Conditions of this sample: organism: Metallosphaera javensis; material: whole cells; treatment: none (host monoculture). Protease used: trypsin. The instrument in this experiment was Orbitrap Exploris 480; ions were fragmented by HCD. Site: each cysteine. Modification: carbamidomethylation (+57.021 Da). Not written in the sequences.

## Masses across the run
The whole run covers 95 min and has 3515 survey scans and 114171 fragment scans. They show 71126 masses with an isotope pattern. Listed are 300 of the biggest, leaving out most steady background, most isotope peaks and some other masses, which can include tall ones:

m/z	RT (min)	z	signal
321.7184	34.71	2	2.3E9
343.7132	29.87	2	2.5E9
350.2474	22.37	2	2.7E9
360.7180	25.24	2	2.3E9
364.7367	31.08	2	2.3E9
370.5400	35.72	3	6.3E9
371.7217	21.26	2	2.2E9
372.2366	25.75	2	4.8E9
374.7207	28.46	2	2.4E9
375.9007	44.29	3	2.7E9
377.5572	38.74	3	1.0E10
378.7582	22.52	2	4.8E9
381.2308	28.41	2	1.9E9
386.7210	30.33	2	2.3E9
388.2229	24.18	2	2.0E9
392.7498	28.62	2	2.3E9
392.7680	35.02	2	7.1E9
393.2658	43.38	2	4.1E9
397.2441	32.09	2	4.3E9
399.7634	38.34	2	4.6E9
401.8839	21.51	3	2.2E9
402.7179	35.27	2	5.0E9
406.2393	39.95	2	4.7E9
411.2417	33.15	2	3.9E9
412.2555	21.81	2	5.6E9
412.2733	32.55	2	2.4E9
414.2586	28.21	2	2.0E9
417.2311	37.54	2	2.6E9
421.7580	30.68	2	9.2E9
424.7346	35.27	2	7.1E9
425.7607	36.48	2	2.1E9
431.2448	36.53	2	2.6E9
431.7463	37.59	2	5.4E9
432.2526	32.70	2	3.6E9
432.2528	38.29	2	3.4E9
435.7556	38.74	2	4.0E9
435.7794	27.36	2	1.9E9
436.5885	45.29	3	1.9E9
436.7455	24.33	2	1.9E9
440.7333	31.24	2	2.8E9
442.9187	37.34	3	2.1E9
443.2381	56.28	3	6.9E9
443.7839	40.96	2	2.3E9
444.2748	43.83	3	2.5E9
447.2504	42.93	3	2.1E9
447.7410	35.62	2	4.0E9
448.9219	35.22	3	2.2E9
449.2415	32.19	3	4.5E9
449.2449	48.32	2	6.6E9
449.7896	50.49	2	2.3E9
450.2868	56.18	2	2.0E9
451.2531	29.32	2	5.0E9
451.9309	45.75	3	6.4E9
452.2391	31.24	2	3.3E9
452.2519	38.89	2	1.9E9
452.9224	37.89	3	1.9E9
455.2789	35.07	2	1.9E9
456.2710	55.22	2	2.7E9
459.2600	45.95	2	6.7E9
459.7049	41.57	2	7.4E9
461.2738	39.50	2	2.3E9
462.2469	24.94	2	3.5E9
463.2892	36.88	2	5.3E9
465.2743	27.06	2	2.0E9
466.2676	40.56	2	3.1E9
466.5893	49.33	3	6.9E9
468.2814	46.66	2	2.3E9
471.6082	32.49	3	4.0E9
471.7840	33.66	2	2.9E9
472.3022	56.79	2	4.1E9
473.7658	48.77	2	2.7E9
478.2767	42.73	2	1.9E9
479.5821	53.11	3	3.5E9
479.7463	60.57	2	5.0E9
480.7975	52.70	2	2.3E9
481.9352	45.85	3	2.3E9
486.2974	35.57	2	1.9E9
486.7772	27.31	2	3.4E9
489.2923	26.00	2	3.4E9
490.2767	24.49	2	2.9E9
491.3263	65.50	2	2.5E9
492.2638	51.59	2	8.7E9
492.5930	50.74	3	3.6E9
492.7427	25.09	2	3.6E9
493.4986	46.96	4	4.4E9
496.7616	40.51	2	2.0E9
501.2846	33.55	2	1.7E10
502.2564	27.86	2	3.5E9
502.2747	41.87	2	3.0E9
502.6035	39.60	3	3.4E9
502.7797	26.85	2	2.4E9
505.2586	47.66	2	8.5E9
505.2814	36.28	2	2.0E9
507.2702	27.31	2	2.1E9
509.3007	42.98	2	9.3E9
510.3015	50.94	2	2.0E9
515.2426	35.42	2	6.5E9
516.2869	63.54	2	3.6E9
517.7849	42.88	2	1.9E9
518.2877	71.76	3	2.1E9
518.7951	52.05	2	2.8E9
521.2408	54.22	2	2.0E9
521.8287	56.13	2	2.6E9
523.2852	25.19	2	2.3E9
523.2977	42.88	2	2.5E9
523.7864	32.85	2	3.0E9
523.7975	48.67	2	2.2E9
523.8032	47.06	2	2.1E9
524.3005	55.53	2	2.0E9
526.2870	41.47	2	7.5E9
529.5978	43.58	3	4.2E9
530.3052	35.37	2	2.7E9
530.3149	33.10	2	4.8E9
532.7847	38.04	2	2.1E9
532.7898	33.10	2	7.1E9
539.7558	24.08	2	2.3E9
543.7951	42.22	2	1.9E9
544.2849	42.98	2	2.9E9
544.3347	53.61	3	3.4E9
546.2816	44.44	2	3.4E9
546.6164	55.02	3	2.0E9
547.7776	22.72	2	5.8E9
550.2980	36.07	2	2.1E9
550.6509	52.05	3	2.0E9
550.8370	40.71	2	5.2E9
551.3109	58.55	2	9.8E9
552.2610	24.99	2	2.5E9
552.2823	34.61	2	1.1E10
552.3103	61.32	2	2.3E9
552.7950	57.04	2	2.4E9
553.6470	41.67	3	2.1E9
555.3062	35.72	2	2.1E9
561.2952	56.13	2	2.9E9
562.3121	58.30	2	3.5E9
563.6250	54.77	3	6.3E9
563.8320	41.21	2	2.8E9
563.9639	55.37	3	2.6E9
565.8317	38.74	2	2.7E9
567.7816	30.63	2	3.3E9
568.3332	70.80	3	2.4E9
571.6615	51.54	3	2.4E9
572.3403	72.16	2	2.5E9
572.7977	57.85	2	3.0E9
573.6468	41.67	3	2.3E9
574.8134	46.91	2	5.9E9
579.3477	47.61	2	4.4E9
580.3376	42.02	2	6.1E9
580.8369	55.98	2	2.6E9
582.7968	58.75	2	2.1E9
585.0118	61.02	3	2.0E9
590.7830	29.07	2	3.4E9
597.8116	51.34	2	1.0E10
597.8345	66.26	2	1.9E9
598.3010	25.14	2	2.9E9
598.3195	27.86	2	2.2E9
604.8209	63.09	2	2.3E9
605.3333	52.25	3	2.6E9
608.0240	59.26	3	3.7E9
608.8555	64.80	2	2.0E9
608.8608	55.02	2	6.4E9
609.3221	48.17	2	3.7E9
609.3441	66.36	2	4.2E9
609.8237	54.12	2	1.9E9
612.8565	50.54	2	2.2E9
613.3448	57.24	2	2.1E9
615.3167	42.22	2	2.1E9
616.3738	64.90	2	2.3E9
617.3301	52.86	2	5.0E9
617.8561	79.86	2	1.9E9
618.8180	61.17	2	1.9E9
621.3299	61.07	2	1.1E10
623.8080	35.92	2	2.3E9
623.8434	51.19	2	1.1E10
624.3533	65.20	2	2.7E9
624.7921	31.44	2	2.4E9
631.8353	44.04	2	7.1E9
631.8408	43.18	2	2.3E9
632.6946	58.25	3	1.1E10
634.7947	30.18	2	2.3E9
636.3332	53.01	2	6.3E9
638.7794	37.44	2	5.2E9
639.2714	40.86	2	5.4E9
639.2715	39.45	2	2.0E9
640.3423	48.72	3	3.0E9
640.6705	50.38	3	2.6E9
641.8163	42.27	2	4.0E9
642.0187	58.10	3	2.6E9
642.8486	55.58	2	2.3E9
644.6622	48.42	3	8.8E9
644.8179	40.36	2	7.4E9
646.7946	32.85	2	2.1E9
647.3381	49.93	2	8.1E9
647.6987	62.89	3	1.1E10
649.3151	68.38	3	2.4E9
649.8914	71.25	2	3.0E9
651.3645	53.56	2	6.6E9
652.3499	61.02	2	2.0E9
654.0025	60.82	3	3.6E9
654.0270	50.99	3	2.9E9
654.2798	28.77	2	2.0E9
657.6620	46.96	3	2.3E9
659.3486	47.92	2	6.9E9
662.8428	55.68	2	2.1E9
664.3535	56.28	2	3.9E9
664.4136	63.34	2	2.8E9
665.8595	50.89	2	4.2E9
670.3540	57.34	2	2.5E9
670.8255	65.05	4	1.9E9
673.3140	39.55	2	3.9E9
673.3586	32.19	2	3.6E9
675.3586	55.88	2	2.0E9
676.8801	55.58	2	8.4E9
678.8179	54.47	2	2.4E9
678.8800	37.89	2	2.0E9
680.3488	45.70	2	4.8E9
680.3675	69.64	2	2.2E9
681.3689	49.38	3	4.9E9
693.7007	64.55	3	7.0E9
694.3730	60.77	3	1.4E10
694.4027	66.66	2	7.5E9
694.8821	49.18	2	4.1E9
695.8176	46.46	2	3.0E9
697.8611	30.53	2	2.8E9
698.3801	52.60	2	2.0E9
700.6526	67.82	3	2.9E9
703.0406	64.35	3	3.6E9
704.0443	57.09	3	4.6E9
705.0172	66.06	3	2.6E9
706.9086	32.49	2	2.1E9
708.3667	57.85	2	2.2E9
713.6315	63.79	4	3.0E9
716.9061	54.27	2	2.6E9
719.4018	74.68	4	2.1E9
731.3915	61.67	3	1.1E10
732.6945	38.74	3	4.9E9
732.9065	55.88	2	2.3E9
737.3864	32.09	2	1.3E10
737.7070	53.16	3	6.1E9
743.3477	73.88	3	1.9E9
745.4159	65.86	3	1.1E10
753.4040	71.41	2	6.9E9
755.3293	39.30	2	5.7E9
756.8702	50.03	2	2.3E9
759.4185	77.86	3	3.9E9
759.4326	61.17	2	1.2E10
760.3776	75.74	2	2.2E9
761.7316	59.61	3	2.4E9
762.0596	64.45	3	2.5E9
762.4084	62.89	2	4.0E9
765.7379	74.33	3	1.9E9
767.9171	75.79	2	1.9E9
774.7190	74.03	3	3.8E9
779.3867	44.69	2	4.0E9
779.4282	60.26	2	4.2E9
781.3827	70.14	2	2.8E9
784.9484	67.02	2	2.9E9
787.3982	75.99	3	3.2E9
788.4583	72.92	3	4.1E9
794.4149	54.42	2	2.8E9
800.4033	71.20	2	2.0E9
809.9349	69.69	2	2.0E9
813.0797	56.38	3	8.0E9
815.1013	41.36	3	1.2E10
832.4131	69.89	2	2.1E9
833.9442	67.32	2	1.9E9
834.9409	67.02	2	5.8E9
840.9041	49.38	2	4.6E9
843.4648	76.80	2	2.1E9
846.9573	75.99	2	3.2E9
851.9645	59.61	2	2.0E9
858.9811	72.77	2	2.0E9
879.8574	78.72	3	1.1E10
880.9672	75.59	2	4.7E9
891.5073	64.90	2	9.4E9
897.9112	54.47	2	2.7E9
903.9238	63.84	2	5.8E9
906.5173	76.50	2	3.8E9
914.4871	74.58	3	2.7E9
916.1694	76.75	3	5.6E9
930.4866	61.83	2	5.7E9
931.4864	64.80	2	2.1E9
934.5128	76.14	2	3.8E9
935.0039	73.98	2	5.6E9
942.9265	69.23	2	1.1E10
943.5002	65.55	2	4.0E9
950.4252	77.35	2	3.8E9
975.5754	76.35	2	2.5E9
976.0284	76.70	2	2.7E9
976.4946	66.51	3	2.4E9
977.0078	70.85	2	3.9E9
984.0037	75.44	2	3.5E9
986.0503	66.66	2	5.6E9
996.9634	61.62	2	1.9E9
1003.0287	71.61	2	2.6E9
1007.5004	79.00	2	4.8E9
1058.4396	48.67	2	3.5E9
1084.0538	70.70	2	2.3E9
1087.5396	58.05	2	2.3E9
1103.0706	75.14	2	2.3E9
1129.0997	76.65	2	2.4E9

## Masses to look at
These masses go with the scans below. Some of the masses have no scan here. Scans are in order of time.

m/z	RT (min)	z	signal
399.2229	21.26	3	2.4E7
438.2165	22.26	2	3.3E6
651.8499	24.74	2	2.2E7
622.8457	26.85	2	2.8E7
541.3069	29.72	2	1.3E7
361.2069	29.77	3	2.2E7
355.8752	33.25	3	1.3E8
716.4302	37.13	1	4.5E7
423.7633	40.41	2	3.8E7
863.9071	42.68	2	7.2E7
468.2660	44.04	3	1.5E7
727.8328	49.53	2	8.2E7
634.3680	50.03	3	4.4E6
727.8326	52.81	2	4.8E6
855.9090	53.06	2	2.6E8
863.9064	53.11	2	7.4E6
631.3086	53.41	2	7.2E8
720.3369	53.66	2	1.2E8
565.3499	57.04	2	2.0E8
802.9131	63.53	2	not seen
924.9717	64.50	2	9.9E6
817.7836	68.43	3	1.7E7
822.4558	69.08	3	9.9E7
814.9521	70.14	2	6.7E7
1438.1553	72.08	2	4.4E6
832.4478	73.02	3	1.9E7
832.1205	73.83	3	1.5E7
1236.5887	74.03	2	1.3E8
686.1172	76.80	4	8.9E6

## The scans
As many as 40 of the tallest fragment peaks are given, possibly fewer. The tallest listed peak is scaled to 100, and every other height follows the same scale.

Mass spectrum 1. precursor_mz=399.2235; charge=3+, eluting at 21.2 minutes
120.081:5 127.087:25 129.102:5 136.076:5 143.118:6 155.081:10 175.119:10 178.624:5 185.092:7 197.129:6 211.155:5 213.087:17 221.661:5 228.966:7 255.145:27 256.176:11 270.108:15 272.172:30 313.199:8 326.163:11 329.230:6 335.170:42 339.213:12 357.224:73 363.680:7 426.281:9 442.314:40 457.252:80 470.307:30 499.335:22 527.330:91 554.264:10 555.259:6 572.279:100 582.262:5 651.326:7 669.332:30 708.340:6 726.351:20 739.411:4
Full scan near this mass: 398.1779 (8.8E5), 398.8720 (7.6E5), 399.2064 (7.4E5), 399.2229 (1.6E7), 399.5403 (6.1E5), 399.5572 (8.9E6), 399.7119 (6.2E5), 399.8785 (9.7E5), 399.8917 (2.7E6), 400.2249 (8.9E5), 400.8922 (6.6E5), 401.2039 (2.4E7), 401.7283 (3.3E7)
Ions assigned: none made
Hits: unassigned

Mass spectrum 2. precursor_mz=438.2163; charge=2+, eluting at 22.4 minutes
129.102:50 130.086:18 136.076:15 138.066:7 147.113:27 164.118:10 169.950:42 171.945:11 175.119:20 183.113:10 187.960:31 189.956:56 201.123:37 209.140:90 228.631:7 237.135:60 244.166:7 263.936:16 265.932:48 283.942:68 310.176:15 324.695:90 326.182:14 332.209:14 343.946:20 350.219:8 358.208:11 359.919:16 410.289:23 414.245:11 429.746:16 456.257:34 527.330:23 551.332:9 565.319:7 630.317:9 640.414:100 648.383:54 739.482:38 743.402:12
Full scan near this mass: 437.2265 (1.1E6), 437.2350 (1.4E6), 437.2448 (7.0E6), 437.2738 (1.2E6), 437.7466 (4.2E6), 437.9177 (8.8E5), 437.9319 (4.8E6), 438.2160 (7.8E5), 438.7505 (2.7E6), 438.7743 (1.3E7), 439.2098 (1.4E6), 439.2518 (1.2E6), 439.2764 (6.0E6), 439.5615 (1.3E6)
Ions assigned: none made
Hits: no reliable match

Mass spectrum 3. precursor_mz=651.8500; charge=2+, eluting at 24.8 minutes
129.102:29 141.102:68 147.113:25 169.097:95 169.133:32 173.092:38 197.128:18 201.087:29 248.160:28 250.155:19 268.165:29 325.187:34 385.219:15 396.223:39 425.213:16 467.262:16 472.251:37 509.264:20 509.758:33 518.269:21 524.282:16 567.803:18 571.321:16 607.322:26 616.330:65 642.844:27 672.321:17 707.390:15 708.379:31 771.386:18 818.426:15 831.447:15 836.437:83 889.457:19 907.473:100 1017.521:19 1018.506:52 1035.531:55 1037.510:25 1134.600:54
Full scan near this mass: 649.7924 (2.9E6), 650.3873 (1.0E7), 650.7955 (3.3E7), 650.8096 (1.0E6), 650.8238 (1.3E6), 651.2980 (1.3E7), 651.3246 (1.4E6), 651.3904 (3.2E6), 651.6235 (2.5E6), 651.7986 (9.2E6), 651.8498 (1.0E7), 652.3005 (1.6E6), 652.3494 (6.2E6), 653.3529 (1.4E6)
Ions assigned:
| m/z | ion |
|---|---|
| 129.102 | y1-H2O |
| 141.102 | a2 |
| 147.113 | y1 |
| 169.097 | b2 |
| 169.133 | int. PV-CO |
| 197.128 | int. PV |
| 248.160 | y2 |
| 250.155 | b3-H2O |
| 268.165 | b3 |
| 325.187 | int. PVQ |
| 385.219 | y3 |
| 396.223 | b4 |
| 425.213 | int. VSHT |
| 467.262 | b5 |
| 472.251 | y4 |
| 509.264 | y10-H2O²⁺ |
| 509.758 | y10-NH3²⁺ |
| 518.269 | y10²⁺ |
| 524.282 | b6 |
| 567.803 | y11²⁺ |
| 571.321 | y5 |
| 607.322 | y12-H2O²⁺ |
| 616.330 | y12²⁺ |
| 642.844 | prec-H2O²⁺ |
| 708.379 | y6 |
| 818.426 | y8-H2O |
| 831.447 | b9 |
| 836.437 | y8 |
| 889.457 | y9-H2O |
| 907.473 | y9 |
| 1017.521 | y10-H2O |
| 1018.506 | y10-NH3 |
| 1035.531 | y10 |
| 1134.600 | y11 |
Hits:
  APVQAGAHVSHTK [0.99]

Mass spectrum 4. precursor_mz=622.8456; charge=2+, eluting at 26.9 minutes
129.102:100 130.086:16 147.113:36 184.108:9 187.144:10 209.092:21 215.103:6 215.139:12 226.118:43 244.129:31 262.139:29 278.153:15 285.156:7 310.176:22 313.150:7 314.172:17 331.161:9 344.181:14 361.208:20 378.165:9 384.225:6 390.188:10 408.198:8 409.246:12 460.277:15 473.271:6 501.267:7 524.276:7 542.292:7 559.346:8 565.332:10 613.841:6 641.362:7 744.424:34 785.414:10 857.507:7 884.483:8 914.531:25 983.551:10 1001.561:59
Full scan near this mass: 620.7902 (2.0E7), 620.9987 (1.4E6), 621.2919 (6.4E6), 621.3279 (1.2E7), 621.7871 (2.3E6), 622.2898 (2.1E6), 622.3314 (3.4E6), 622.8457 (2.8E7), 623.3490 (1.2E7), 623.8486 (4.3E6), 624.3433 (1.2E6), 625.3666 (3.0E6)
Ions assigned:
| m/z | ion |
|---|---|
| 129.102 | y1-H2O |
| 130.086 | y1-NH3 |
| 147.113 | y1 |
| 215.103 | int. VD |
| 226.118 | b2-H2O |
| 244.129 | b2 |
| 262.139 | y2 |
| 285.156 | int. GQV |
| 313.150 | b3-H2O |
| 314.172 | int. VVD |
| 331.161 | b3 |
| 344.181 | y3-NH3 |
| 361.208 | y3 |
| 384.225 | int. GQVV |
| 460.277 | y4 |
| 473.271 | a5 |
| 501.267 | b5 |
| 559.346 | y5 |
| 565.332 | y11²⁺ |
| 613.841 | prec-H2O²⁺ |
| 744.424 | y7 |
| 785.414 | b8 |
| 857.507 | y8 |
| 884.483 | b9 |
| 914.531 | y9 |
| 983.551 | b10 |
| 1001.561 | y10 |
Hits:
  DKSGIGQVVVDK [0.99]

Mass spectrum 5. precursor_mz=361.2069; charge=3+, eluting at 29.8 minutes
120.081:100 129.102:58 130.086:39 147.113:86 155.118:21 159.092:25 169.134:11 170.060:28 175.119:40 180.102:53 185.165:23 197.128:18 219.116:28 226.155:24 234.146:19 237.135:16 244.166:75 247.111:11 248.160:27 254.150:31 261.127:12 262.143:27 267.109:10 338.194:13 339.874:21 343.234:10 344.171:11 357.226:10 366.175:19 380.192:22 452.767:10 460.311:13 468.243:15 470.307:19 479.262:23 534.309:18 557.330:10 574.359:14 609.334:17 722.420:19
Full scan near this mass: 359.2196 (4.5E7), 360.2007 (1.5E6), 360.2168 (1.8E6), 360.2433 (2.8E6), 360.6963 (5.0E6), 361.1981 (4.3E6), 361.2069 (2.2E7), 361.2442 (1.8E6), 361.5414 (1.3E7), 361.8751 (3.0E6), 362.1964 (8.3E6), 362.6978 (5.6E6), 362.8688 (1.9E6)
Ions assigned:
| m/z | ion |
|---|---|
| 129.102 | y1-H2O |
| 130.086 | y1-NH3 |
| 147.113 | y1 |
| 197.128 | b2-CH4SO |
| 226.155 | y2-H2O |
| 244.166 | y2 |
| 261.127 | b2 |
| 339.874 | prec-CH4SO³⁺ |
| 343.234 | y3 |
| 366.175 | int. EHV |
| 380.192 | int. LEH |
| 479.262 | int. VLEH |
| 609.334 | y5 |
| 722.420 | y6 |
Hits:
  LM(ox)VLEHVPK [0.99]

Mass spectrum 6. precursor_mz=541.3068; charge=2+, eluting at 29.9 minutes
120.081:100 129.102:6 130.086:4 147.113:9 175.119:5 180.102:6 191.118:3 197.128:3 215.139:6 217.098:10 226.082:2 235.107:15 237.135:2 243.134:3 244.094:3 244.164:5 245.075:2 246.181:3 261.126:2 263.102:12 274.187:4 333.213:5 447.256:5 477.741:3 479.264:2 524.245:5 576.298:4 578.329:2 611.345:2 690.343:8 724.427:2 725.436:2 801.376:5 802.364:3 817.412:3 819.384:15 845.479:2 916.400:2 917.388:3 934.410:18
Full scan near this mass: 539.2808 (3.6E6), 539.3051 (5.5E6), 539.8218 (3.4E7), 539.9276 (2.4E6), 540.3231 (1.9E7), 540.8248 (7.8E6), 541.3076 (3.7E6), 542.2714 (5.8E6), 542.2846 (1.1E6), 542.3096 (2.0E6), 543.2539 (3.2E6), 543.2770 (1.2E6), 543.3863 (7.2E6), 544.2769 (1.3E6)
The same neutral mass as scan 5, at another charge and at about the same time. Recurring here: scan 5's b2, y1 and y2.
Ions assigned:
| m/z | ion |
|---|---|
| 129.102 | y1-H2O |
| 130.086 | y1-NH3 |
| 147.113 | y1 |
| 197.128 | b2-CH4SO |
| 244.164 | y2 |
| 261.126 | b2 |
Hits:
  LM(ox)VLEHVPK [0.90]

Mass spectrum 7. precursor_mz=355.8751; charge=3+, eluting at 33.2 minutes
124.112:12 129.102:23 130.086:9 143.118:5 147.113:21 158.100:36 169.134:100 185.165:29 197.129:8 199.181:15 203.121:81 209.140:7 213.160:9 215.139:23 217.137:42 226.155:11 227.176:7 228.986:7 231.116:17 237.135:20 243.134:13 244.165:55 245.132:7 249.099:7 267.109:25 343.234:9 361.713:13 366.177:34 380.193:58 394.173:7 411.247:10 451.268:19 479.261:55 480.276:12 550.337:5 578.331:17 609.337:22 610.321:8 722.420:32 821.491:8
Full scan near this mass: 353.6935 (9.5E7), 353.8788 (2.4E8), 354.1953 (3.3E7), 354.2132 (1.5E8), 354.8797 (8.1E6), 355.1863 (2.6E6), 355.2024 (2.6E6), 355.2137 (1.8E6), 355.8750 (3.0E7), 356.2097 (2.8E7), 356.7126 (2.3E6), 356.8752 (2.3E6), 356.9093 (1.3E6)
Relative to scan 5, this peptide measures about 16.00 Da lighter. Recurring here: scan 5's y1, y2, y3, y5 and y6. Shifted by that mass: that scan's b2 to 245.132.
Ions assigned:
| m/z | ion |
|---|---|
| 129.102 | y1-H2O |
| 130.086 | y1-NH3 |
| 147.113 | y1 |
| 217.137 | a2 |
| 226.155 | y2-H2O |
| 244.165 | y2 |
| 245.132 | b2 |
| 343.234 | y3 |
| 361.713 | y6²⁺ |
| 366.177 | int. EHV |
| 380.193 | int. LEH |
| 411.247 | y7²⁺ |
| 479.261 | int. VLEH |
| 609.337 | y5 |
| 722.420 | y6 |
| 821.491 | y7 |
Hits:
  LMVLEHVPK [0.99]

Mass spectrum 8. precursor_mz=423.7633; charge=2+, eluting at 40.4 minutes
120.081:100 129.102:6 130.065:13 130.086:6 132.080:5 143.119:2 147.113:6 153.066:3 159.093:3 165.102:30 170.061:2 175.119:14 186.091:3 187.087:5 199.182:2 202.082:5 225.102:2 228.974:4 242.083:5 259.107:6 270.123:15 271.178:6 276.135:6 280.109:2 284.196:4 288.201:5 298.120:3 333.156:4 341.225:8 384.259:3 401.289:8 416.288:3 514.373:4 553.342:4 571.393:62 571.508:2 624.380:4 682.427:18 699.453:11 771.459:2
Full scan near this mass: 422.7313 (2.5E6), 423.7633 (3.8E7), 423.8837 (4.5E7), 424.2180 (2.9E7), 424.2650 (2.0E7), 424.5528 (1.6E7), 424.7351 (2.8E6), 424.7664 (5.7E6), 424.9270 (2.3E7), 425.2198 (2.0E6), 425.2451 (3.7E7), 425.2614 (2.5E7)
Ions assigned:
| m/z | ion |
|---|---|
| 120.081 | imm F |
| 175.119 | y1 |
| 259.107 | b2-NH3 |
| 271.178 | y2-NH3 |
| 276.135 | b2 |
| 284.196 | int. GII |
| 288.201 | y2 |
| 333.156 | b3 |
| 384.259 | y3-NH3 |
| 401.289 | y3 |
| 514.373 | y4 |
| 571.393 | y5 |
| 682.427 | y6-NH3 |
| 699.453 | y6 |
Hits:
  FQGIIIR [0.99]

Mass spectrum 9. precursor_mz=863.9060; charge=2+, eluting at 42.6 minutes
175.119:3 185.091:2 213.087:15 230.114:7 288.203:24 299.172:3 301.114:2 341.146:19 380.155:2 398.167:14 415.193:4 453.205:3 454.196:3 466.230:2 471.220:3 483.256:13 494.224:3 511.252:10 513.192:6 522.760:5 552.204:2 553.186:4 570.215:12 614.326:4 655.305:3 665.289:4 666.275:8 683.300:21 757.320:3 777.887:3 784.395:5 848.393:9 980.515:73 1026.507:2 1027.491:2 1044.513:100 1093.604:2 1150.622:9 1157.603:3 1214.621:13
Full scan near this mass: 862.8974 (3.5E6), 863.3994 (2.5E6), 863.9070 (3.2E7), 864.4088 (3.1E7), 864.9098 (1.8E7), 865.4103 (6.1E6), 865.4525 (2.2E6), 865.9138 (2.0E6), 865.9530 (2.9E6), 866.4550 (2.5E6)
Ions assigned:
| m/z | ion |
|---|---|
| 175.119 | y1 |
| 185.091 | int. DP-CO |
| 213.087 | int. DP |
| 288.203 | y2 |
| 299.172 | int. QGI |
| 301.114 | int. DQG |
| 341.146 | int. PDQ |
| 398.167 | int. PDQG |
| 483.256 | y4-NH3 |
| 511.252 | int. PDQGI |
| 513.192 | b5 |
| 522.760 | y10²⁺ |
| 552.204 | b6-H2O |
| 553.186 | b6-NH3 |
| 570.215 | b6 |
| 614.326 | y6 |
| 655.305 | a7 |
| 665.289 | b7-H2O |
| 666.275 | b7-NH3 |
| 683.300 | b7 |
| 777.887 | y15²⁺ |
| 784.395 | y8-CH4SO |
| 848.393 | y8 |
| 980.515 | y10-CH4SO |
| 1026.507 | y10-H2O |
| 1027.491 | y10-NH3 |
| 1044.513 | y10 |
| 1093.604 | y11-CH4SO |
| 1150.622 | y12-CH4SO |
| 1157.603 | y11 |
| 1214.621 | y12 |
Hits:
  GDPDQGIPVSM(ox)GGPN(deam)LR [0.98]

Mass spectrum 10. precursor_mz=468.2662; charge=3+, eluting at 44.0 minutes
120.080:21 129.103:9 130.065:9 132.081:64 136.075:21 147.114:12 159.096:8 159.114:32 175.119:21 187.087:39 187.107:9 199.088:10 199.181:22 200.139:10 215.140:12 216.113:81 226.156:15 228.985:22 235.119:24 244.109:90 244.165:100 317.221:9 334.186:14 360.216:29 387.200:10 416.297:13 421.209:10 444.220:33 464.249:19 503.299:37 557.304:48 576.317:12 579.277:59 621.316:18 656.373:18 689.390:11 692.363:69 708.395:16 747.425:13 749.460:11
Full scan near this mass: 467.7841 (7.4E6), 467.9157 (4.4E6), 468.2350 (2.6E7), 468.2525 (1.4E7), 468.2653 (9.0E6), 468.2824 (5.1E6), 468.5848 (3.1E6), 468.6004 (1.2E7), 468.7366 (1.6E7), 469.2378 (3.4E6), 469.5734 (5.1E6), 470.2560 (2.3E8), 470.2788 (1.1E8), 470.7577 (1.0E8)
Ions assigned:
| m/z | ion |
|---|---|
| 120.080 | imm F |
| 175.119 | y1 |
| 387.200 | y3 |
| 444.220 | y4 |
| 503.299 | b4 |
| 557.304 | y5 |
| 656.373 | y6 |
| 747.425 | b6 |
Hits:
  FVK(me)NPFVLGPDR [0.85]
  another sequence or form [0.15]

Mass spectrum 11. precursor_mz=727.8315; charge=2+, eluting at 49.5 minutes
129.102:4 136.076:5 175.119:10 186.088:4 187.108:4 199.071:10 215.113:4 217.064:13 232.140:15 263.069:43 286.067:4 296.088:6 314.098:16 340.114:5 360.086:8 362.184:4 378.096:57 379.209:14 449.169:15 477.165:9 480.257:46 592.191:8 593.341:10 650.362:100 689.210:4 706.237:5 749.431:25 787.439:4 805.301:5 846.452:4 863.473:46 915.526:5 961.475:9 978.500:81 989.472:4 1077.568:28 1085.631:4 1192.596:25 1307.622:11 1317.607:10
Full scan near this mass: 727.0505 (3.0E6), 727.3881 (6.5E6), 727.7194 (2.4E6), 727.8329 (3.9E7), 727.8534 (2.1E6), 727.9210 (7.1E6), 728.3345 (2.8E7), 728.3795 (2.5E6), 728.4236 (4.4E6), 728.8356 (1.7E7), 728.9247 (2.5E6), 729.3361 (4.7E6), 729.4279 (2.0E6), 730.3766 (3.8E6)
Ions assigned:
| m/z | ion |
|---|---|
| 175.119 | y1 |
| 199.071 | b2-CH4SO |
| 215.113 | y2-NH3 |
| 232.140 | y2 |
| 263.069 | b2 |
| 314.098 | b3-CH4SO |
| 360.086 | b3-H2O |
| 362.184 | y3-NH3 |
| 378.096 | b3 |
| 379.209 | y3 |
| 449.169 | a4 |
| 477.165 | b4 |
| 480.257 | y4 |
| 592.191 | b5 |
| 593.341 | y5 |
| 650.362 | y6 |
| 689.210 | b6-NH3 |
| 706.237 | b6 |
| 749.431 | y7 |
| 805.301 | b7 |
| 846.452 | y8-NH3 |
| 863.473 | y8 |
| 961.475 | y9-NH3 |
| 978.500 | y9 |
| 1077.568 | y10 |
| 1192.596 | y11 |
| 1307.622 | y12 |
Hits:
  M(ox)DDVDNVGITFGR [0.99]

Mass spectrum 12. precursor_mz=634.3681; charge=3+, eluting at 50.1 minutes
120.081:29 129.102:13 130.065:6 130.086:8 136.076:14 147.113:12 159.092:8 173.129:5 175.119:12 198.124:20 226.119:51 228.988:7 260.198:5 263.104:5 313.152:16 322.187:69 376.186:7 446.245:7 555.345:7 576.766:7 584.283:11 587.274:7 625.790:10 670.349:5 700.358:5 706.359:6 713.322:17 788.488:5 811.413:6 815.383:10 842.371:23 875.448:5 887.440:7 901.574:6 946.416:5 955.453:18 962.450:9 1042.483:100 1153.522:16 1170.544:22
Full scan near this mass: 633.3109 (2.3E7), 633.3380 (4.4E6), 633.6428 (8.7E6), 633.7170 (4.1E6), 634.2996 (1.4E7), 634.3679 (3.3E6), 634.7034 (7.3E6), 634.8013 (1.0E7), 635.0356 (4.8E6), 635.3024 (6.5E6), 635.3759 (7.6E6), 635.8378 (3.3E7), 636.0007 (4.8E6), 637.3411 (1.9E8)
Ions assigned:
| m/z | ion |
|---|---|
| 129.102 | y1-H2O |
| 130.086 | y1-NH3 |
| 147.113 | y1 |
| 173.129 | y3²⁺ |
| 788.488 | y7 |
| 887.440 | b8 |
| 901.574 | y8 |
Hits:
  RIVADMNSLLDKTVVVK [0.90]
Another precursor seems to contribute: SAFFDLSHMGR [z=2] - y1 175.119, y5 587.274, y6 700.358, y7 815.383, y8 962.450

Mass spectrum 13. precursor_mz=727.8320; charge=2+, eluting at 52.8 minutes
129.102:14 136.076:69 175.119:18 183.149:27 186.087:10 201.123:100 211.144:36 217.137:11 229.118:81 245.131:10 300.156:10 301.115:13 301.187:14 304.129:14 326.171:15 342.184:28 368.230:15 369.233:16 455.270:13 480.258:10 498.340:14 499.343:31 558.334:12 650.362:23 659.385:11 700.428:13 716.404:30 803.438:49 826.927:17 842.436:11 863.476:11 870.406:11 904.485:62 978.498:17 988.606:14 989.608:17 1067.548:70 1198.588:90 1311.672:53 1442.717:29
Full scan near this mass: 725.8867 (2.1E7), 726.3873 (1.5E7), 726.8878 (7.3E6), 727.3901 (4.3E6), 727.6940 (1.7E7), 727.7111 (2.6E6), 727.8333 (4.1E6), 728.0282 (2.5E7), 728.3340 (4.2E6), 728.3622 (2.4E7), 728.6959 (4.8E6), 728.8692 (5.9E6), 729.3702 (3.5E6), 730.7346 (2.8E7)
The same precursor as scan 11, but 3 min later. The peaks in common include scan 11's y1, y4, y6, y8 and y9.
Ions assigned:
| m/z | ion |
|---|---|
| 175.119 | y1 |
| 480.258 | y4 |
| 650.362 | y6 |
| 863.476 | y8 |
| 978.498 | y9 |
Hits:
  M(ox)DDVDNVGITFGR [0.90]

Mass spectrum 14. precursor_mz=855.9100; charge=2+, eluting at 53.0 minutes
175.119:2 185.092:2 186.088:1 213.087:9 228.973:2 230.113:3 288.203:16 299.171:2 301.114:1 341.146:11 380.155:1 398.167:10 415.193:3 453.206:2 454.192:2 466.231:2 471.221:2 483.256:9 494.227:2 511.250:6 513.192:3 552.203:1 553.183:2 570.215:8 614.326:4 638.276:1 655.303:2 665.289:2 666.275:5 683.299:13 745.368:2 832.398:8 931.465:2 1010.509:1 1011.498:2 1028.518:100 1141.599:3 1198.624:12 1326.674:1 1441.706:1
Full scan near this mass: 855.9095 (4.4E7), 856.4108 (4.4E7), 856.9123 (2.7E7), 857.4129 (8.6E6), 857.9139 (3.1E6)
Compared with scan 9, this peptide measures about 15.99 Da lighter. Shared peaks include that scan's b5, b6, b7, y1, y2 and y6. Shifted by that mass: scan 9's y8 to 832.398, y10 to 1028.518, y11 to 1141.599, y12 to 1198.624.
Ions assigned:
| m/z | ion |
|---|---|
| 175.119 | y1 |
| 185.092 | int. DP-CO |
| 186.088 | int. QG |
| 213.087 | int. DP |
| 288.203 | y2 |
| 299.171 | int. QGI |
| 301.114 | int. DQG |
| 341.146 | int. PDQ |
| 398.167 | int. PDQG |
| 466.231 | y9²⁺ |
| 483.256 | y4-NH3 |
| 511.250 | int. PDQGI |
| 513.192 | b5 |
| 552.203 | b6-H2O |
| 553.183 | b6-NH3 |
| 570.215 | b6 |
| 614.326 | y6 |
| 655.303 | a7 |
| 665.289 | b7-H2O |
| 666.275 | b7-NH3 |
| 683.299 | b7 |
| 745.368 | y7 |
| 832.398 | y8 |
| 931.465 | y9 |
| 1010.509 | y10-H2O |
| 1011.498 | y10-NH3 |
| 1028.518 | y10 |
| 1141.599 | y11 |
| 1198.624 | y12 |
| 1326.674 | y13 |
| 1441.706 | y14 |
Hits:
  GDPDQGIPVSMGGPN(deam)LR [0.98]

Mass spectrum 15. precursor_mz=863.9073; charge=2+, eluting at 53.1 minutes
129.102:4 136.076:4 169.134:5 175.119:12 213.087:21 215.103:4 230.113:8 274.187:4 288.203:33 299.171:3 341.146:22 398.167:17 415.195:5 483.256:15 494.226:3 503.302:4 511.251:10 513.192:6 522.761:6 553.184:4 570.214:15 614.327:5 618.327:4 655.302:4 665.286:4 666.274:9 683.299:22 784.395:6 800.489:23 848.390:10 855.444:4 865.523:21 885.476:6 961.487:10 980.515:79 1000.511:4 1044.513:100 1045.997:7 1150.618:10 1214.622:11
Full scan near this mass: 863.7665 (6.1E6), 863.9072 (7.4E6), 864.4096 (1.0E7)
The same precursor as scan 9, but 10 min later. Recurring here: that scan's b7, y1, y2, y6, y8, y10, y10²⁺ and y12.
Ions assigned:
| m/z | ion |
|---|---|
| 175.119 | y1 |
| 213.087 | int. DP |
| 288.203 | y2 |
| 299.171 | int. QGI |
| 341.146 | int. PDQ |
| 398.167 | int. PDQG |
| 483.256 | y4-NH3 |
| 511.251 | int. PDQGI |
| 513.192 | b5 |
| 522.761 | y10²⁺ |
| 553.184 | b6-NH3 |
| 570.214 | b6 |
| 614.327 | y6 |
| 655.302 | a7 |
| 665.286 | b7-H2O |
| 666.274 | b7-NH3 |
| 683.299 | b7 |
| 784.395 | y8-CH4SO |
| 848.390 | y8 |
| 980.515 | y10-CH4SO |
| 1044.513 | y10 |
| 1150.618 | y12-CH4SO |
| 1214.622 | y12 |
Hits:
  GDPDQGIPVSM(ox)GGPN(deam)LR [0.90]

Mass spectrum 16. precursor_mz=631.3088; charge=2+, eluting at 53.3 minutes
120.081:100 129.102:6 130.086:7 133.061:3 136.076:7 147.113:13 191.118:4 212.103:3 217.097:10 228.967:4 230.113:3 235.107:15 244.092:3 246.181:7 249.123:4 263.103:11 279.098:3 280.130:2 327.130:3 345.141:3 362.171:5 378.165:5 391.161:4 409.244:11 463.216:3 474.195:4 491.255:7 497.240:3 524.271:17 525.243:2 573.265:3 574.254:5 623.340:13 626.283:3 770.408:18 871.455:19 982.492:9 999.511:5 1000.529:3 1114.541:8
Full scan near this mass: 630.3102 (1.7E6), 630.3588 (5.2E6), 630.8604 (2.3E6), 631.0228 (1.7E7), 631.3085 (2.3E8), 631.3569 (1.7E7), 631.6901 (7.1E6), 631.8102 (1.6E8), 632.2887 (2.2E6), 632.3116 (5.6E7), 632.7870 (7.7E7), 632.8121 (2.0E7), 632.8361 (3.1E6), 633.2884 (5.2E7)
Ions assigned:
| m/z | ion |
|---|---|
| 120.081 | imm F |
| 129.102 | y1-H2O |
| 130.086 | y1-NH3 |
| 136.076 | imm Y |
| 147.113 | y1 |
| 212.103 | int. QT-H2O |
| 230.113 | int. QT |
| 235.107 | a2 |
| 244.092 | int. DQ |
| 246.181 | y2 |
| 249.123 | int. TF |
| 263.103 | b2 |
| 279.098 | int. DY |
| 327.130 | int. DQT-H2O |
| 345.141 | int. DQT |
| 362.171 | int. FVD |
| 378.165 | int. VDY |
| 391.161 | b3 |
| 409.244 | y3 |
| 463.216 | int. TFVD |
| 474.195 | b4-H2O |
| 491.255 | y8-H2O²⁺ |
| 524.271 | y4 |
| 623.340 | y5 |
| 770.408 | y6 |
| 871.455 | y7 |
| 982.492 | y8-NH3 |
| 999.511 | y8 |
| 1114.541 | y9 |
Hits:
  FDQTFVDYVK [0.99]

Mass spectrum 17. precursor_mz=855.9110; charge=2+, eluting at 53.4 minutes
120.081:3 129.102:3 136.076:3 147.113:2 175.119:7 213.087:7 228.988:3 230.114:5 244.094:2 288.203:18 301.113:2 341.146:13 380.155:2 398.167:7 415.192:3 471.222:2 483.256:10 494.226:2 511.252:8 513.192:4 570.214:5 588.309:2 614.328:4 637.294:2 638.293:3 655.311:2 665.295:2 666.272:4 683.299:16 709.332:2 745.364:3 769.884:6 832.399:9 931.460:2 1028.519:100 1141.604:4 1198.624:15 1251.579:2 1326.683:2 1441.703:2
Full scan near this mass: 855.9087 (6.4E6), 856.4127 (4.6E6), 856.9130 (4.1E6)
The same precursor as scan 14 and at about the same time. Shared peaks include that scan's y7, y8, y9, y10, y11, y12, y13 and y14.
Ions assigned:
| m/z | ion |
|---|---|
| 175.119 | y1 |
| 213.087 | int. DP |
| 244.094 | int. DQ |
| 288.203 | y2 |
| 301.113 | int. DQG |
| 341.146 | int. PDQ |
| 398.167 | int. PDQG |
| 483.256 | y4-NH3 |
| 511.252 | int. PDQGI |
| 513.192 | b5 |
| 570.214 | b6 |
| 614.328 | y6 |
| 665.295 | b7-H2O |
| 666.272 | b7-NH3 |
| 683.299 | b7 |
| 745.364 | y7 |
| 769.884 | y15²⁺ |
| 832.399 | y8 |
| 931.460 | y9 |
| 1028.519 | y10 |
| 1141.604 | y11 |
| 1198.624 | y12 |
| 1326.683 | y13 |
| 1441.703 | y14 |
Hits:
  GDPDQGIPVSMGGPN(deam)LR [0.98]

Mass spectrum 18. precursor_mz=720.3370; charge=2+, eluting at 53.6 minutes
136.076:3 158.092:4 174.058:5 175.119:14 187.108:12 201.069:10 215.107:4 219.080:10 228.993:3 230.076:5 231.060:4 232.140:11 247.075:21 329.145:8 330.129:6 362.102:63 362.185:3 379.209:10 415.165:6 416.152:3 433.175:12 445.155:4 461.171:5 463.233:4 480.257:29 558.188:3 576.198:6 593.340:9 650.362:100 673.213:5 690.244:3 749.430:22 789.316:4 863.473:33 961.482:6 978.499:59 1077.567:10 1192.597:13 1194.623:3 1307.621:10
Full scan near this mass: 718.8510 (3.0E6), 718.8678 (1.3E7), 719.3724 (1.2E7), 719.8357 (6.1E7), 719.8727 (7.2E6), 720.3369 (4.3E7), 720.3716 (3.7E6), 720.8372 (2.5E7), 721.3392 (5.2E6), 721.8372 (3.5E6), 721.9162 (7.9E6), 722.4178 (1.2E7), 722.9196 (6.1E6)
Ions assigned:
| m/z | ion |
|---|---|
| 158.092 | y1-NH3 |
| 175.119 | y1 |
| 219.080 | a2 |
| 230.076 | int. DN |
| 231.060 | int. DD |
| 232.140 | y2 |
| 247.075 | b2 |
| 329.145 | int. VDN |
| 330.129 | int. DDV |
| 362.102 | b3 |
| 362.185 | y3-NH3 |
| 379.209 | y3 |
| 433.175 | a4 |
| 445.155 | int. DDVD |
| 461.171 | b4 |
| 463.233 | y4-NH3 |
| 480.257 | y4 |
| 558.188 | b5-H2O |
| 576.198 | b5 |
| 593.340 | y5 |
| 650.362 | y6 |
| 673.213 | b6-NH3 |
| 690.244 | b6 |
| 749.430 | y7 |
| 789.316 | b7 |
| 863.473 | y8 |
| 961.482 | y9-NH3 |
| 978.499 | y9 |
| 1077.567 | y10 |
| 1192.597 | y11 |
| 1307.621 | y12 |
Hits:
  MDDVDNVGITFGR with an M+1 precursor [0.99]

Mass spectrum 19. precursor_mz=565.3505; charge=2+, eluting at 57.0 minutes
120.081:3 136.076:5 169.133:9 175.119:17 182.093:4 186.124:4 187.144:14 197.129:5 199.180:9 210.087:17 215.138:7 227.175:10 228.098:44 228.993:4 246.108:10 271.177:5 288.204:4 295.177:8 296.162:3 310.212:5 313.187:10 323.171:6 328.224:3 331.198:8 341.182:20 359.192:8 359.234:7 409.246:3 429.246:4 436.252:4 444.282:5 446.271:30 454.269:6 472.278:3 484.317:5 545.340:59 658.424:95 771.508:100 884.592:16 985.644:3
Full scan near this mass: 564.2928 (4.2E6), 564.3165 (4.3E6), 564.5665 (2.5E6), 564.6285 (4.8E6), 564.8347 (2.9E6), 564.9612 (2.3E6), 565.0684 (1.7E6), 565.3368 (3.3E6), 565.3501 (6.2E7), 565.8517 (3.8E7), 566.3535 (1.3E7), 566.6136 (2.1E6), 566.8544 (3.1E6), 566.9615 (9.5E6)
Ions assigned:
| m/z | ion |
|---|---|
| 175.119 | y1 |
| 187.144 | int. TI-CO |
| 197.129 | int. TI-H2O |
| 199.180 | int. IL-CO |
| 215.138 | int. TI |
| 227.175 | int. IL |
| 228.098 | b3-H2O |
| 246.108 | b3 |
| 271.177 | y2-NH3 |
| 288.204 | y2 |
| 310.212 | int. TIL-H2O |
| 328.224 | int. TIL |
| 331.198 | a4 |
| 341.182 | b4-H2O |
| 359.192 | b4 |
| 429.246 | y4-NH3 |
| 444.282 | a5 |
| 446.271 | y4 |
| 454.269 | b5-H2O |
| 472.278 | b5 |
| 484.317 | y9-H2O²⁺ |
| 545.340 | y5 |
| 658.424 | y6 |
| 771.508 | y7 |
| 884.592 | y8 |
| 985.644 | y9 |
Hits:
  GSTILLVSALR [0.99]

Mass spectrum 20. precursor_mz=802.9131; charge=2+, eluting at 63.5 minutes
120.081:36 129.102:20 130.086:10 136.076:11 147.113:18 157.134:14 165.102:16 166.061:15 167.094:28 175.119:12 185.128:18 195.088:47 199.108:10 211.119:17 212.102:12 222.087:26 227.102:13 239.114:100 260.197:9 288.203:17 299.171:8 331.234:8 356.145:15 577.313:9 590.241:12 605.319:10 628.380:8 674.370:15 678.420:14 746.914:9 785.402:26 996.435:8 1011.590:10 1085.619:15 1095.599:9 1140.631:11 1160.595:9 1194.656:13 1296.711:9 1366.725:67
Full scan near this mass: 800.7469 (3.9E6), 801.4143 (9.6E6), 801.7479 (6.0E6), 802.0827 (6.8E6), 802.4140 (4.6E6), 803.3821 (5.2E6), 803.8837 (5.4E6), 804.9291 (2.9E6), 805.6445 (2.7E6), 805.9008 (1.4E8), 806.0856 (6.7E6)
Ions assigned:
| m/z | ion |
|---|---|
| 120.081 | imm F |
| 129.102 | y1-H2O |
| 130.086 | y1-NH3 |
| 136.076 | imm Y |
| 147.113 | y1 |
| 157.134 | int. LA-CO |
| 185.128 | int. LA |
| 199.108 | int. PE-CO |
| 211.119 | a2 |
| 227.102 | int. PE |
| 239.114 | b2 |
| 260.197 | y2 |
| 331.234 | y3 |
| 356.145 | int. PEE |
| 678.420 | y6 |
| 996.435 | b9-H2O |
| 1011.590 | y9 |
| 1140.631 | y10 |
| 1366.725 | y12 |
Hits:
  THPEEYAVSFLALK [0.90]

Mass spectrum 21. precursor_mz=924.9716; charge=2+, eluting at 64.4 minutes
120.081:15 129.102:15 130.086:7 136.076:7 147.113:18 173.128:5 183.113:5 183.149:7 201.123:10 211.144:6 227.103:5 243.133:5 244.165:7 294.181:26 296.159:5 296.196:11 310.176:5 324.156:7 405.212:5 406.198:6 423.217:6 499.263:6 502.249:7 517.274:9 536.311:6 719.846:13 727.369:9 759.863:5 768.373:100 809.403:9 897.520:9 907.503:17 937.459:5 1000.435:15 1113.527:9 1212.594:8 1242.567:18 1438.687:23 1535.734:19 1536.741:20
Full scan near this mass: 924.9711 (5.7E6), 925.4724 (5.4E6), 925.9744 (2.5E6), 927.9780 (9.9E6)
Ions assigned:
| m/z | ion |
|---|---|
| 120.081 | imm F |
| 129.102 | y1-H2O |
| 130.086 | y1-NH3 |
| 147.113 | y1 |
| 173.128 | a2 |
| 183.113 | b2-H2O |
| 183.149 | int. LP-CO |
| 201.123 | b2 |
| 211.144 | int. LP |
| 227.103 | int. PE |
| 243.133 | int. EI |
| 294.181 | y2 |
| 296.196 | b3-H2O |
| 324.156 | int. PPE |
| 405.212 | y3-H2O |
| 406.198 | y3-NH3 |
| 536.311 | y4 |
| 719.846 | y12²⁺ |
| 759.863 | y13-NH3²⁺ |
| 768.373 | y13²⁺ |
| 809.403 | y7 |
| 937.459 | y8 |
| 1212.594 | y10 |
| 1438.687 | y12 |
| 1535.734 | y13 |
| 1536.741 | y13+i |
Hits:
  ISLPPEFQQGSEIEFK [0.99]

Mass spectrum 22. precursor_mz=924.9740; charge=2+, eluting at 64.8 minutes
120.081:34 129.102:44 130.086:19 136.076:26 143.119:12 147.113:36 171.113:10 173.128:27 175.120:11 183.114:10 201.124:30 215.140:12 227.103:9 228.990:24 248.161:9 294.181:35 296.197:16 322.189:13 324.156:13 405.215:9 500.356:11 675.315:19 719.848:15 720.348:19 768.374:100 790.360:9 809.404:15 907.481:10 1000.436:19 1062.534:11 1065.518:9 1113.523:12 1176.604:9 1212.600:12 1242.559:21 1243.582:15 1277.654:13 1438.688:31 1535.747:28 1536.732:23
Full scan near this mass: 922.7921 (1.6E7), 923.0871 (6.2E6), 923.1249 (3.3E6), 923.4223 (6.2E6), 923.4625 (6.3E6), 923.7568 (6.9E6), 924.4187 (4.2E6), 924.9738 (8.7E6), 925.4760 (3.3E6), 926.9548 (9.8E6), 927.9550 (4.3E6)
Same precursor as scan 21 and at about the same time. Shared peaks include that scan's y1, y2, y7, y10, y12, y12²⁺, y13 and y13²⁺.
Ions assigned:
| m/z | ion |
|---|---|
| 120.081 | imm F |
| 129.102 | y1-H2O |
| 130.086 | y1-NH3 |
| 147.113 | y1 |
| 173.128 | a2 |
| 183.114 | b2-H2O |
| 201.124 | b2 |
| 227.103 | int. PE |
| 294.181 | y2 |
| 296.197 | b3-H2O |
| 324.156 | int. PPE |
| 405.215 | y3-H2O |
| 719.848 | y12²⁺ |
| 720.348 | y12²⁺+i |
| 768.374 | y13²⁺ |
| 809.404 | y7 |
| 1065.518 | y9 |
| 1212.600 | y10 |
| 1438.688 | y12 |
| 1535.747 | y13 |
Hits:
  ISLPPEFQQGSEIEFK [0.99]

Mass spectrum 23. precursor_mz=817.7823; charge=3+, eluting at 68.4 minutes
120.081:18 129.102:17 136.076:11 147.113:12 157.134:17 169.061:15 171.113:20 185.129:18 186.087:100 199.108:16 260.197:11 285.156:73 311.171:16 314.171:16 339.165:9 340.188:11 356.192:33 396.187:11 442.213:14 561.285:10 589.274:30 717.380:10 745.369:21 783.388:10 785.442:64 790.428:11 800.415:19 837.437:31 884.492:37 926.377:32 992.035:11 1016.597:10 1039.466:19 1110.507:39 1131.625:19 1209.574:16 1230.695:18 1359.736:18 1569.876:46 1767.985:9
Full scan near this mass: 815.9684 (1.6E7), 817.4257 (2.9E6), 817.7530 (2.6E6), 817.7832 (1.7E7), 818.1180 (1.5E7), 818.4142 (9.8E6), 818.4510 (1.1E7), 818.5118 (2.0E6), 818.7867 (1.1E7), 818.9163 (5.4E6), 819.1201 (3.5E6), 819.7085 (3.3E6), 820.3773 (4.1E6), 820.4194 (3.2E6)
Ions assigned:
| m/z | ion |
|---|---|
| 129.102 | y1-H2O |
| 147.113 | y1 |
| 157.134 | int. AL-CO |
| 169.061 | b2-NH3 |
| 171.113 | int. VA |
| 185.129 | int. AL |
| 186.087 | b2 |
| 199.108 | int. TP |
| 260.197 | y2 |
| 285.156 | b3 |
| 339.165 | b4-NH3 |
| 340.188 | int. PLE |
| 356.192 | b4 |
| 785.442 | y14²⁺ |
| 884.492 | y16²⁺ |
| 992.035 | y19²⁺ |
| 1016.597 | y9 |
| 1131.625 | y10 |
| 1230.695 | y11 |
| 1359.736 | y12 |
| 1569.876 | y14 |
| 1767.985 | y16 |
Hits:
  ANVALGGTPTPLEVDDALKETVLK [0.99]

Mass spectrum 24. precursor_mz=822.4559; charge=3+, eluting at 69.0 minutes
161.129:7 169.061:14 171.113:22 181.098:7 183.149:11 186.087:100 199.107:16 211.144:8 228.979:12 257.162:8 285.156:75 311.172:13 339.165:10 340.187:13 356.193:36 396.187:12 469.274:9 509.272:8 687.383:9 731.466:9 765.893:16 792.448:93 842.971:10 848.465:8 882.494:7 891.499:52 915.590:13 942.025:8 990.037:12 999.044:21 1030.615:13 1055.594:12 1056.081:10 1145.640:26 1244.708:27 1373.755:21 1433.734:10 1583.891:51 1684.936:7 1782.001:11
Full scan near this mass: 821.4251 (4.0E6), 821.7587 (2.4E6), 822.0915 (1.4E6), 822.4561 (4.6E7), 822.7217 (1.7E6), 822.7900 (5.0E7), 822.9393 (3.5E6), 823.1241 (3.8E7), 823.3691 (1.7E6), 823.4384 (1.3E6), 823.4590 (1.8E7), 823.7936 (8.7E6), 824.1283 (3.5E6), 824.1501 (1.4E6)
Ions assigned:
| m/z | ion |
|---|---|
| 169.061 | b2-NH3 |
| 171.113 | int. VA |
| 181.098 | int. TP-H2O |
| 183.149 | int. PL-CO |
| 186.087 | b2 |
| 199.107 | int. TP |
| 211.144 | int. PL |
| 257.162 | a3 |
| 285.156 | b3 |
| 339.165 | b4-NH3 |
| 340.187 | int. PLE |
| 356.193 | b4 |
| 469.274 | b5 |
| 509.272 | b6-NH3 |
| 687.383 | y12²⁺ |
| 731.466 | y6 |
| 792.448 | y14²⁺ |
| 842.971 | y15²⁺ |
| 882.494 | y16-H2O²⁺ |
| 891.499 | y16²⁺ |
| 915.590 | y8 |
| 942.025 | y17²⁺ |
| 990.037 | y19-H2O²⁺ |
| 999.044 | y19²⁺ |
| 1030.615 | y9 |
| 1055.594 | y20²⁺ |
| 1145.640 | y10 |
| 1244.708 | y11 |
| 1373.755 | y12 |
| 1583.891 | y14 |
| 1684.936 | y15 |
| 1782.001 | y16 |
Hits:
  ANVALGGTPTPLEVDDALK(me)ETVLK [0.40]
  ANVALGGTPTPLEVDDALKETVLK(me) [0.30]
  ANVALGGTPTPLEVDDALKE(me)TVLK [0.15]

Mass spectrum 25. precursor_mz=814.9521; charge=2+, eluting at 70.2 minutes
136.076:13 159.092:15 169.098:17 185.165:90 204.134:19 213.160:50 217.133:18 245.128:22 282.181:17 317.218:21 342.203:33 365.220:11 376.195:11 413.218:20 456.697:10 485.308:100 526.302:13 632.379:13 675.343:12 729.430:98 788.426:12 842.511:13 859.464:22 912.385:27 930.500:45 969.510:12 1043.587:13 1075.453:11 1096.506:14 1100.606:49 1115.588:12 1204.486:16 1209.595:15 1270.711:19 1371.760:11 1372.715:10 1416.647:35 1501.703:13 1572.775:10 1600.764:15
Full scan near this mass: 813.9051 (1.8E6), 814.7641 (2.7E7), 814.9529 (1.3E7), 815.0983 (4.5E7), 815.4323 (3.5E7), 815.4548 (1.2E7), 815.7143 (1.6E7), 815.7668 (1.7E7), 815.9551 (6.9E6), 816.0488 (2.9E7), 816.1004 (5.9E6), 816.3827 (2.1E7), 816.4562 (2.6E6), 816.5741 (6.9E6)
Ions assigned:
| m/z | ion |
|---|---|
| 376.195 | y3 |
| 675.343 | y6 |
| 788.426 | y7 |
| 859.464 | y8 |
| 930.500 | y9 |
| 1043.587 | y10 |
| 1100.606 | y11 |
| 1270.711 | y13 |
| 1371.760 | y14 |
Hits:
  SAVTGLGIAALIADSNR [0.99]

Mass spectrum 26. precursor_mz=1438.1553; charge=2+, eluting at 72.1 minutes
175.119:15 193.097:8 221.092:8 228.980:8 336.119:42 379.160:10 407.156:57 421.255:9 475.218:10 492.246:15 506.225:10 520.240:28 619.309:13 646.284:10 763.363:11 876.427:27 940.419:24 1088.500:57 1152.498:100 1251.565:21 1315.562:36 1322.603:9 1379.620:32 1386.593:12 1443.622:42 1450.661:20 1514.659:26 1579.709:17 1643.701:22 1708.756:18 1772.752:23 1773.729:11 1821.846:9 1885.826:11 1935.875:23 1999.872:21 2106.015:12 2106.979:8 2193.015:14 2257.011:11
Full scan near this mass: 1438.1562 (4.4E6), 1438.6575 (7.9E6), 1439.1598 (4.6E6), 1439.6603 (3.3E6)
Ions assigned:
| m/z | ion |
|---|---|
| 175.119 | y1 |
| 193.097 | a2 |
| 221.092 | b2 |
| 336.119 | b3 |
| 379.160 | a4 |
| 407.156 | b4 |
| 421.255 | y3 |
| 492.246 | a5 |
| 520.240 | b5 |
| 619.309 | b6 |
| 763.363 | b8 |
| 940.419 | y7 |
| 1088.500 | y9-CH4SO |
| 1152.498 | y9 |
| 1251.565 | y10-CH4SO |
| 1315.562 | y10 |
| 1322.603 | y11-CH4SO |
| 1379.620 | y12-CH4SO |
| 1386.593 | y11 |
| 1443.622 | y12 |
| 1450.661 | y13-CH4SO |
| 1514.659 | y13 |
| 1579.709 | y14-CH4SO |
| 1643.701 | y14 |
| 1708.756 | y15-CH4SO |
| 1772.752 | y15 |
| 1885.826 | y16 |
| 1935.875 | y17-CH4SO |
| 1999.872 | y17 |
| 2193.015 | y20-CH4SO |
| 2257.011 | y20 |
Hits:
  GYDAIVSGINLEEAGAYPDNEM(ox)EFVR [0.99]

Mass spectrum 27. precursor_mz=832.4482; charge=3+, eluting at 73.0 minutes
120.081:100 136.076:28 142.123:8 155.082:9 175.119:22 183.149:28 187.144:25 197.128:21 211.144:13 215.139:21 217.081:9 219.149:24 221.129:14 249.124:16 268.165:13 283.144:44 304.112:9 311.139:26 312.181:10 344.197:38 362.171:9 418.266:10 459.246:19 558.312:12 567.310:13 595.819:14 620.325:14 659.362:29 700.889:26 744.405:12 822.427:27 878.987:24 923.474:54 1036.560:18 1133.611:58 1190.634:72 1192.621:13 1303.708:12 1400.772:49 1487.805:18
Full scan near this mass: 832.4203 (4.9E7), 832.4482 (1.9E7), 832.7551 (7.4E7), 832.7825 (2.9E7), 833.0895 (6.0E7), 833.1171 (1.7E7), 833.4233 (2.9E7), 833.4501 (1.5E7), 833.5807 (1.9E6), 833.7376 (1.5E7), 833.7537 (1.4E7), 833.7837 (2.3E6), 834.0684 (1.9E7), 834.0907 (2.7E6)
Ions assigned:
| m/z | ion |
|---|---|
| 120.081 | imm F |
| 136.076 | imm Y |
| 283.144 | a2 |
| 311.139 | b2 |
| 418.266 | y4 |
| 620.325 | y6 |
| 878.987 | y16²⁺ |
| 1036.560 | y19²⁺ |
Hits:
  FYISVEPLNDKTIELISN(deam)GTIK [0.55]
  another sequence or form [0.45]

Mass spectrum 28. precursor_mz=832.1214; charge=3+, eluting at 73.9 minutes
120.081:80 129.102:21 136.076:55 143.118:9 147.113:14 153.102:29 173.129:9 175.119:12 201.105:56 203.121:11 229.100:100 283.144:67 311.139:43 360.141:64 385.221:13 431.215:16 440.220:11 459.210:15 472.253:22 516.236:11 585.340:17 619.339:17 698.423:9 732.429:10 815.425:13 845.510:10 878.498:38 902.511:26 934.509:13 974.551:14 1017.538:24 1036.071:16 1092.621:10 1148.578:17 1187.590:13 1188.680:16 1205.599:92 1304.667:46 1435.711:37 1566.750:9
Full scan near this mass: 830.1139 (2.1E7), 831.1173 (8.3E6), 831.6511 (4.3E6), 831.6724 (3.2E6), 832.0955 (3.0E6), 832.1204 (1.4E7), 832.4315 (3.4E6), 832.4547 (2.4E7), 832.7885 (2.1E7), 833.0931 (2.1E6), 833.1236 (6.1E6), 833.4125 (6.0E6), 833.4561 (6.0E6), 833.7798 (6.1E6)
Ions assigned:
| m/z | ion |
|---|---|
| 120.081 | imm F |
| 129.102 | y1-H2O |
| 136.076 | imm Y |
| 147.113 | y1 |
| 283.144 | a2 |
| 311.139 | b2 |
| 619.339 | y6 |
| 732.429 | y7 |
| 845.510 | y8 |
| 878.498 | y16²⁺ |
| 934.509 | y17-NH3²⁺ |
| 974.551 | y9 |
| 1036.071 | y19²⁺ |
| 1092.621 | y20²⁺ |
| 1188.680 | y11 |
Hits:
  FYISVEPLNDKTIELISNGTIK [0.90]

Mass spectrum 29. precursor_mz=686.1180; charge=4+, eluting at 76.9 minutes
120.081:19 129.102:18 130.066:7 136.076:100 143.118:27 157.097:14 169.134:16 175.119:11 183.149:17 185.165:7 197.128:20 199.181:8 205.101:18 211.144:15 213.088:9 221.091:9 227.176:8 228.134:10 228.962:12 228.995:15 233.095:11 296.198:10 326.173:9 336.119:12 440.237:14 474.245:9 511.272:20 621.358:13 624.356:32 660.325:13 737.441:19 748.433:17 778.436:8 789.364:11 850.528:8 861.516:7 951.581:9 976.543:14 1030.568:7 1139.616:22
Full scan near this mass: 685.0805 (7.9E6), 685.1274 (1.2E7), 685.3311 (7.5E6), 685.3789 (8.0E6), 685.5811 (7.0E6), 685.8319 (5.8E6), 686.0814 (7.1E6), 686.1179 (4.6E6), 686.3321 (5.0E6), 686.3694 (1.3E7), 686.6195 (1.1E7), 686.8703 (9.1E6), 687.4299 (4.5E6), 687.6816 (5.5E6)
Ions assigned:
| m/z | ion |
|---|---|
| 120.081 | imm F |
| 136.076 | imm Y |
| 175.119 | y1 |
| 183.149 | int. PI-CO |
| 199.181 | int. IL-CO |
| 211.144 | int. PI |
| 213.088 | int. DP |
| 221.091 | b2 |
| 227.176 | int. IL |
| 326.173 | int. DPI |
| 336.119 | b3 |
| 440.237 | y4 |
| 511.272 | y5 |
| 624.356 | y6 |
| 737.441 | y7 |
| 778.436 | y14²⁺ |
| 850.528 | y8 |
| 951.581 | y9 |
Hits:
  YGDPILVDDVVKDFDVTLILAHAGR [0.90]

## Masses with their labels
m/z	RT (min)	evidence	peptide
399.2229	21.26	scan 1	unknown
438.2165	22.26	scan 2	unknown
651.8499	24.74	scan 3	APVQAGAHVSHTK
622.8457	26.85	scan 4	DKSGIGQVVVDK
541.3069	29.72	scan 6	LM(ox)VLEHVPK
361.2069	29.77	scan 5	LM(ox)VLEHVPK
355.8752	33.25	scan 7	LMVLEHVPK
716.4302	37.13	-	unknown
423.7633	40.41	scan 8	FQGIIIR
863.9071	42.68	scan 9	GDPDQGIPVSM(ox)GGPN(deam)LR
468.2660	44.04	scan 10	FVK(me)NPFVLGPDR
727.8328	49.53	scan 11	M(ox)DDVDNVGITFGR
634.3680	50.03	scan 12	RIVADMNSLLDKTVVVK
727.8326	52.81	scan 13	M(ox)DDVDNVGITFGR
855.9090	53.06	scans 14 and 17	GDPDQGIPVSMGGPN(deam)LR
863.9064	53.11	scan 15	GDPDQGIPVSM(ox)GGPN(deam)LR
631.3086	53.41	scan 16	FDQTFVDYVK
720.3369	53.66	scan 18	MDDVDNVGITFGR with an M+1 precursor
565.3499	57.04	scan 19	GSTILLVSALR
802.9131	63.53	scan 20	THPEEYAVSFLALK
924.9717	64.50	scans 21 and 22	ISLPPEFQQGSEIEFK
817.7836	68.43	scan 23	ANVALGGTPTPLEVDDALKETVLK
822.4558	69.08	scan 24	ANVALGGTPTPLEVDDALK(me)ETVLK (site uncertain)
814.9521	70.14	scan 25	SAVTGLGIAALIADSNR
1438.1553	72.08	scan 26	GYDAIVSGINLEEAGAYPDNEM(ox)EFVR
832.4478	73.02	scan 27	FYISVEPLNDKTIELISN(deam)GTIK (uncertain)
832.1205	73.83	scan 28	FYISVEPLNDKTIELISNGTIK
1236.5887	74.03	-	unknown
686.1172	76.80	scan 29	YGDPILVDDVVKDFDVTLILAHAGR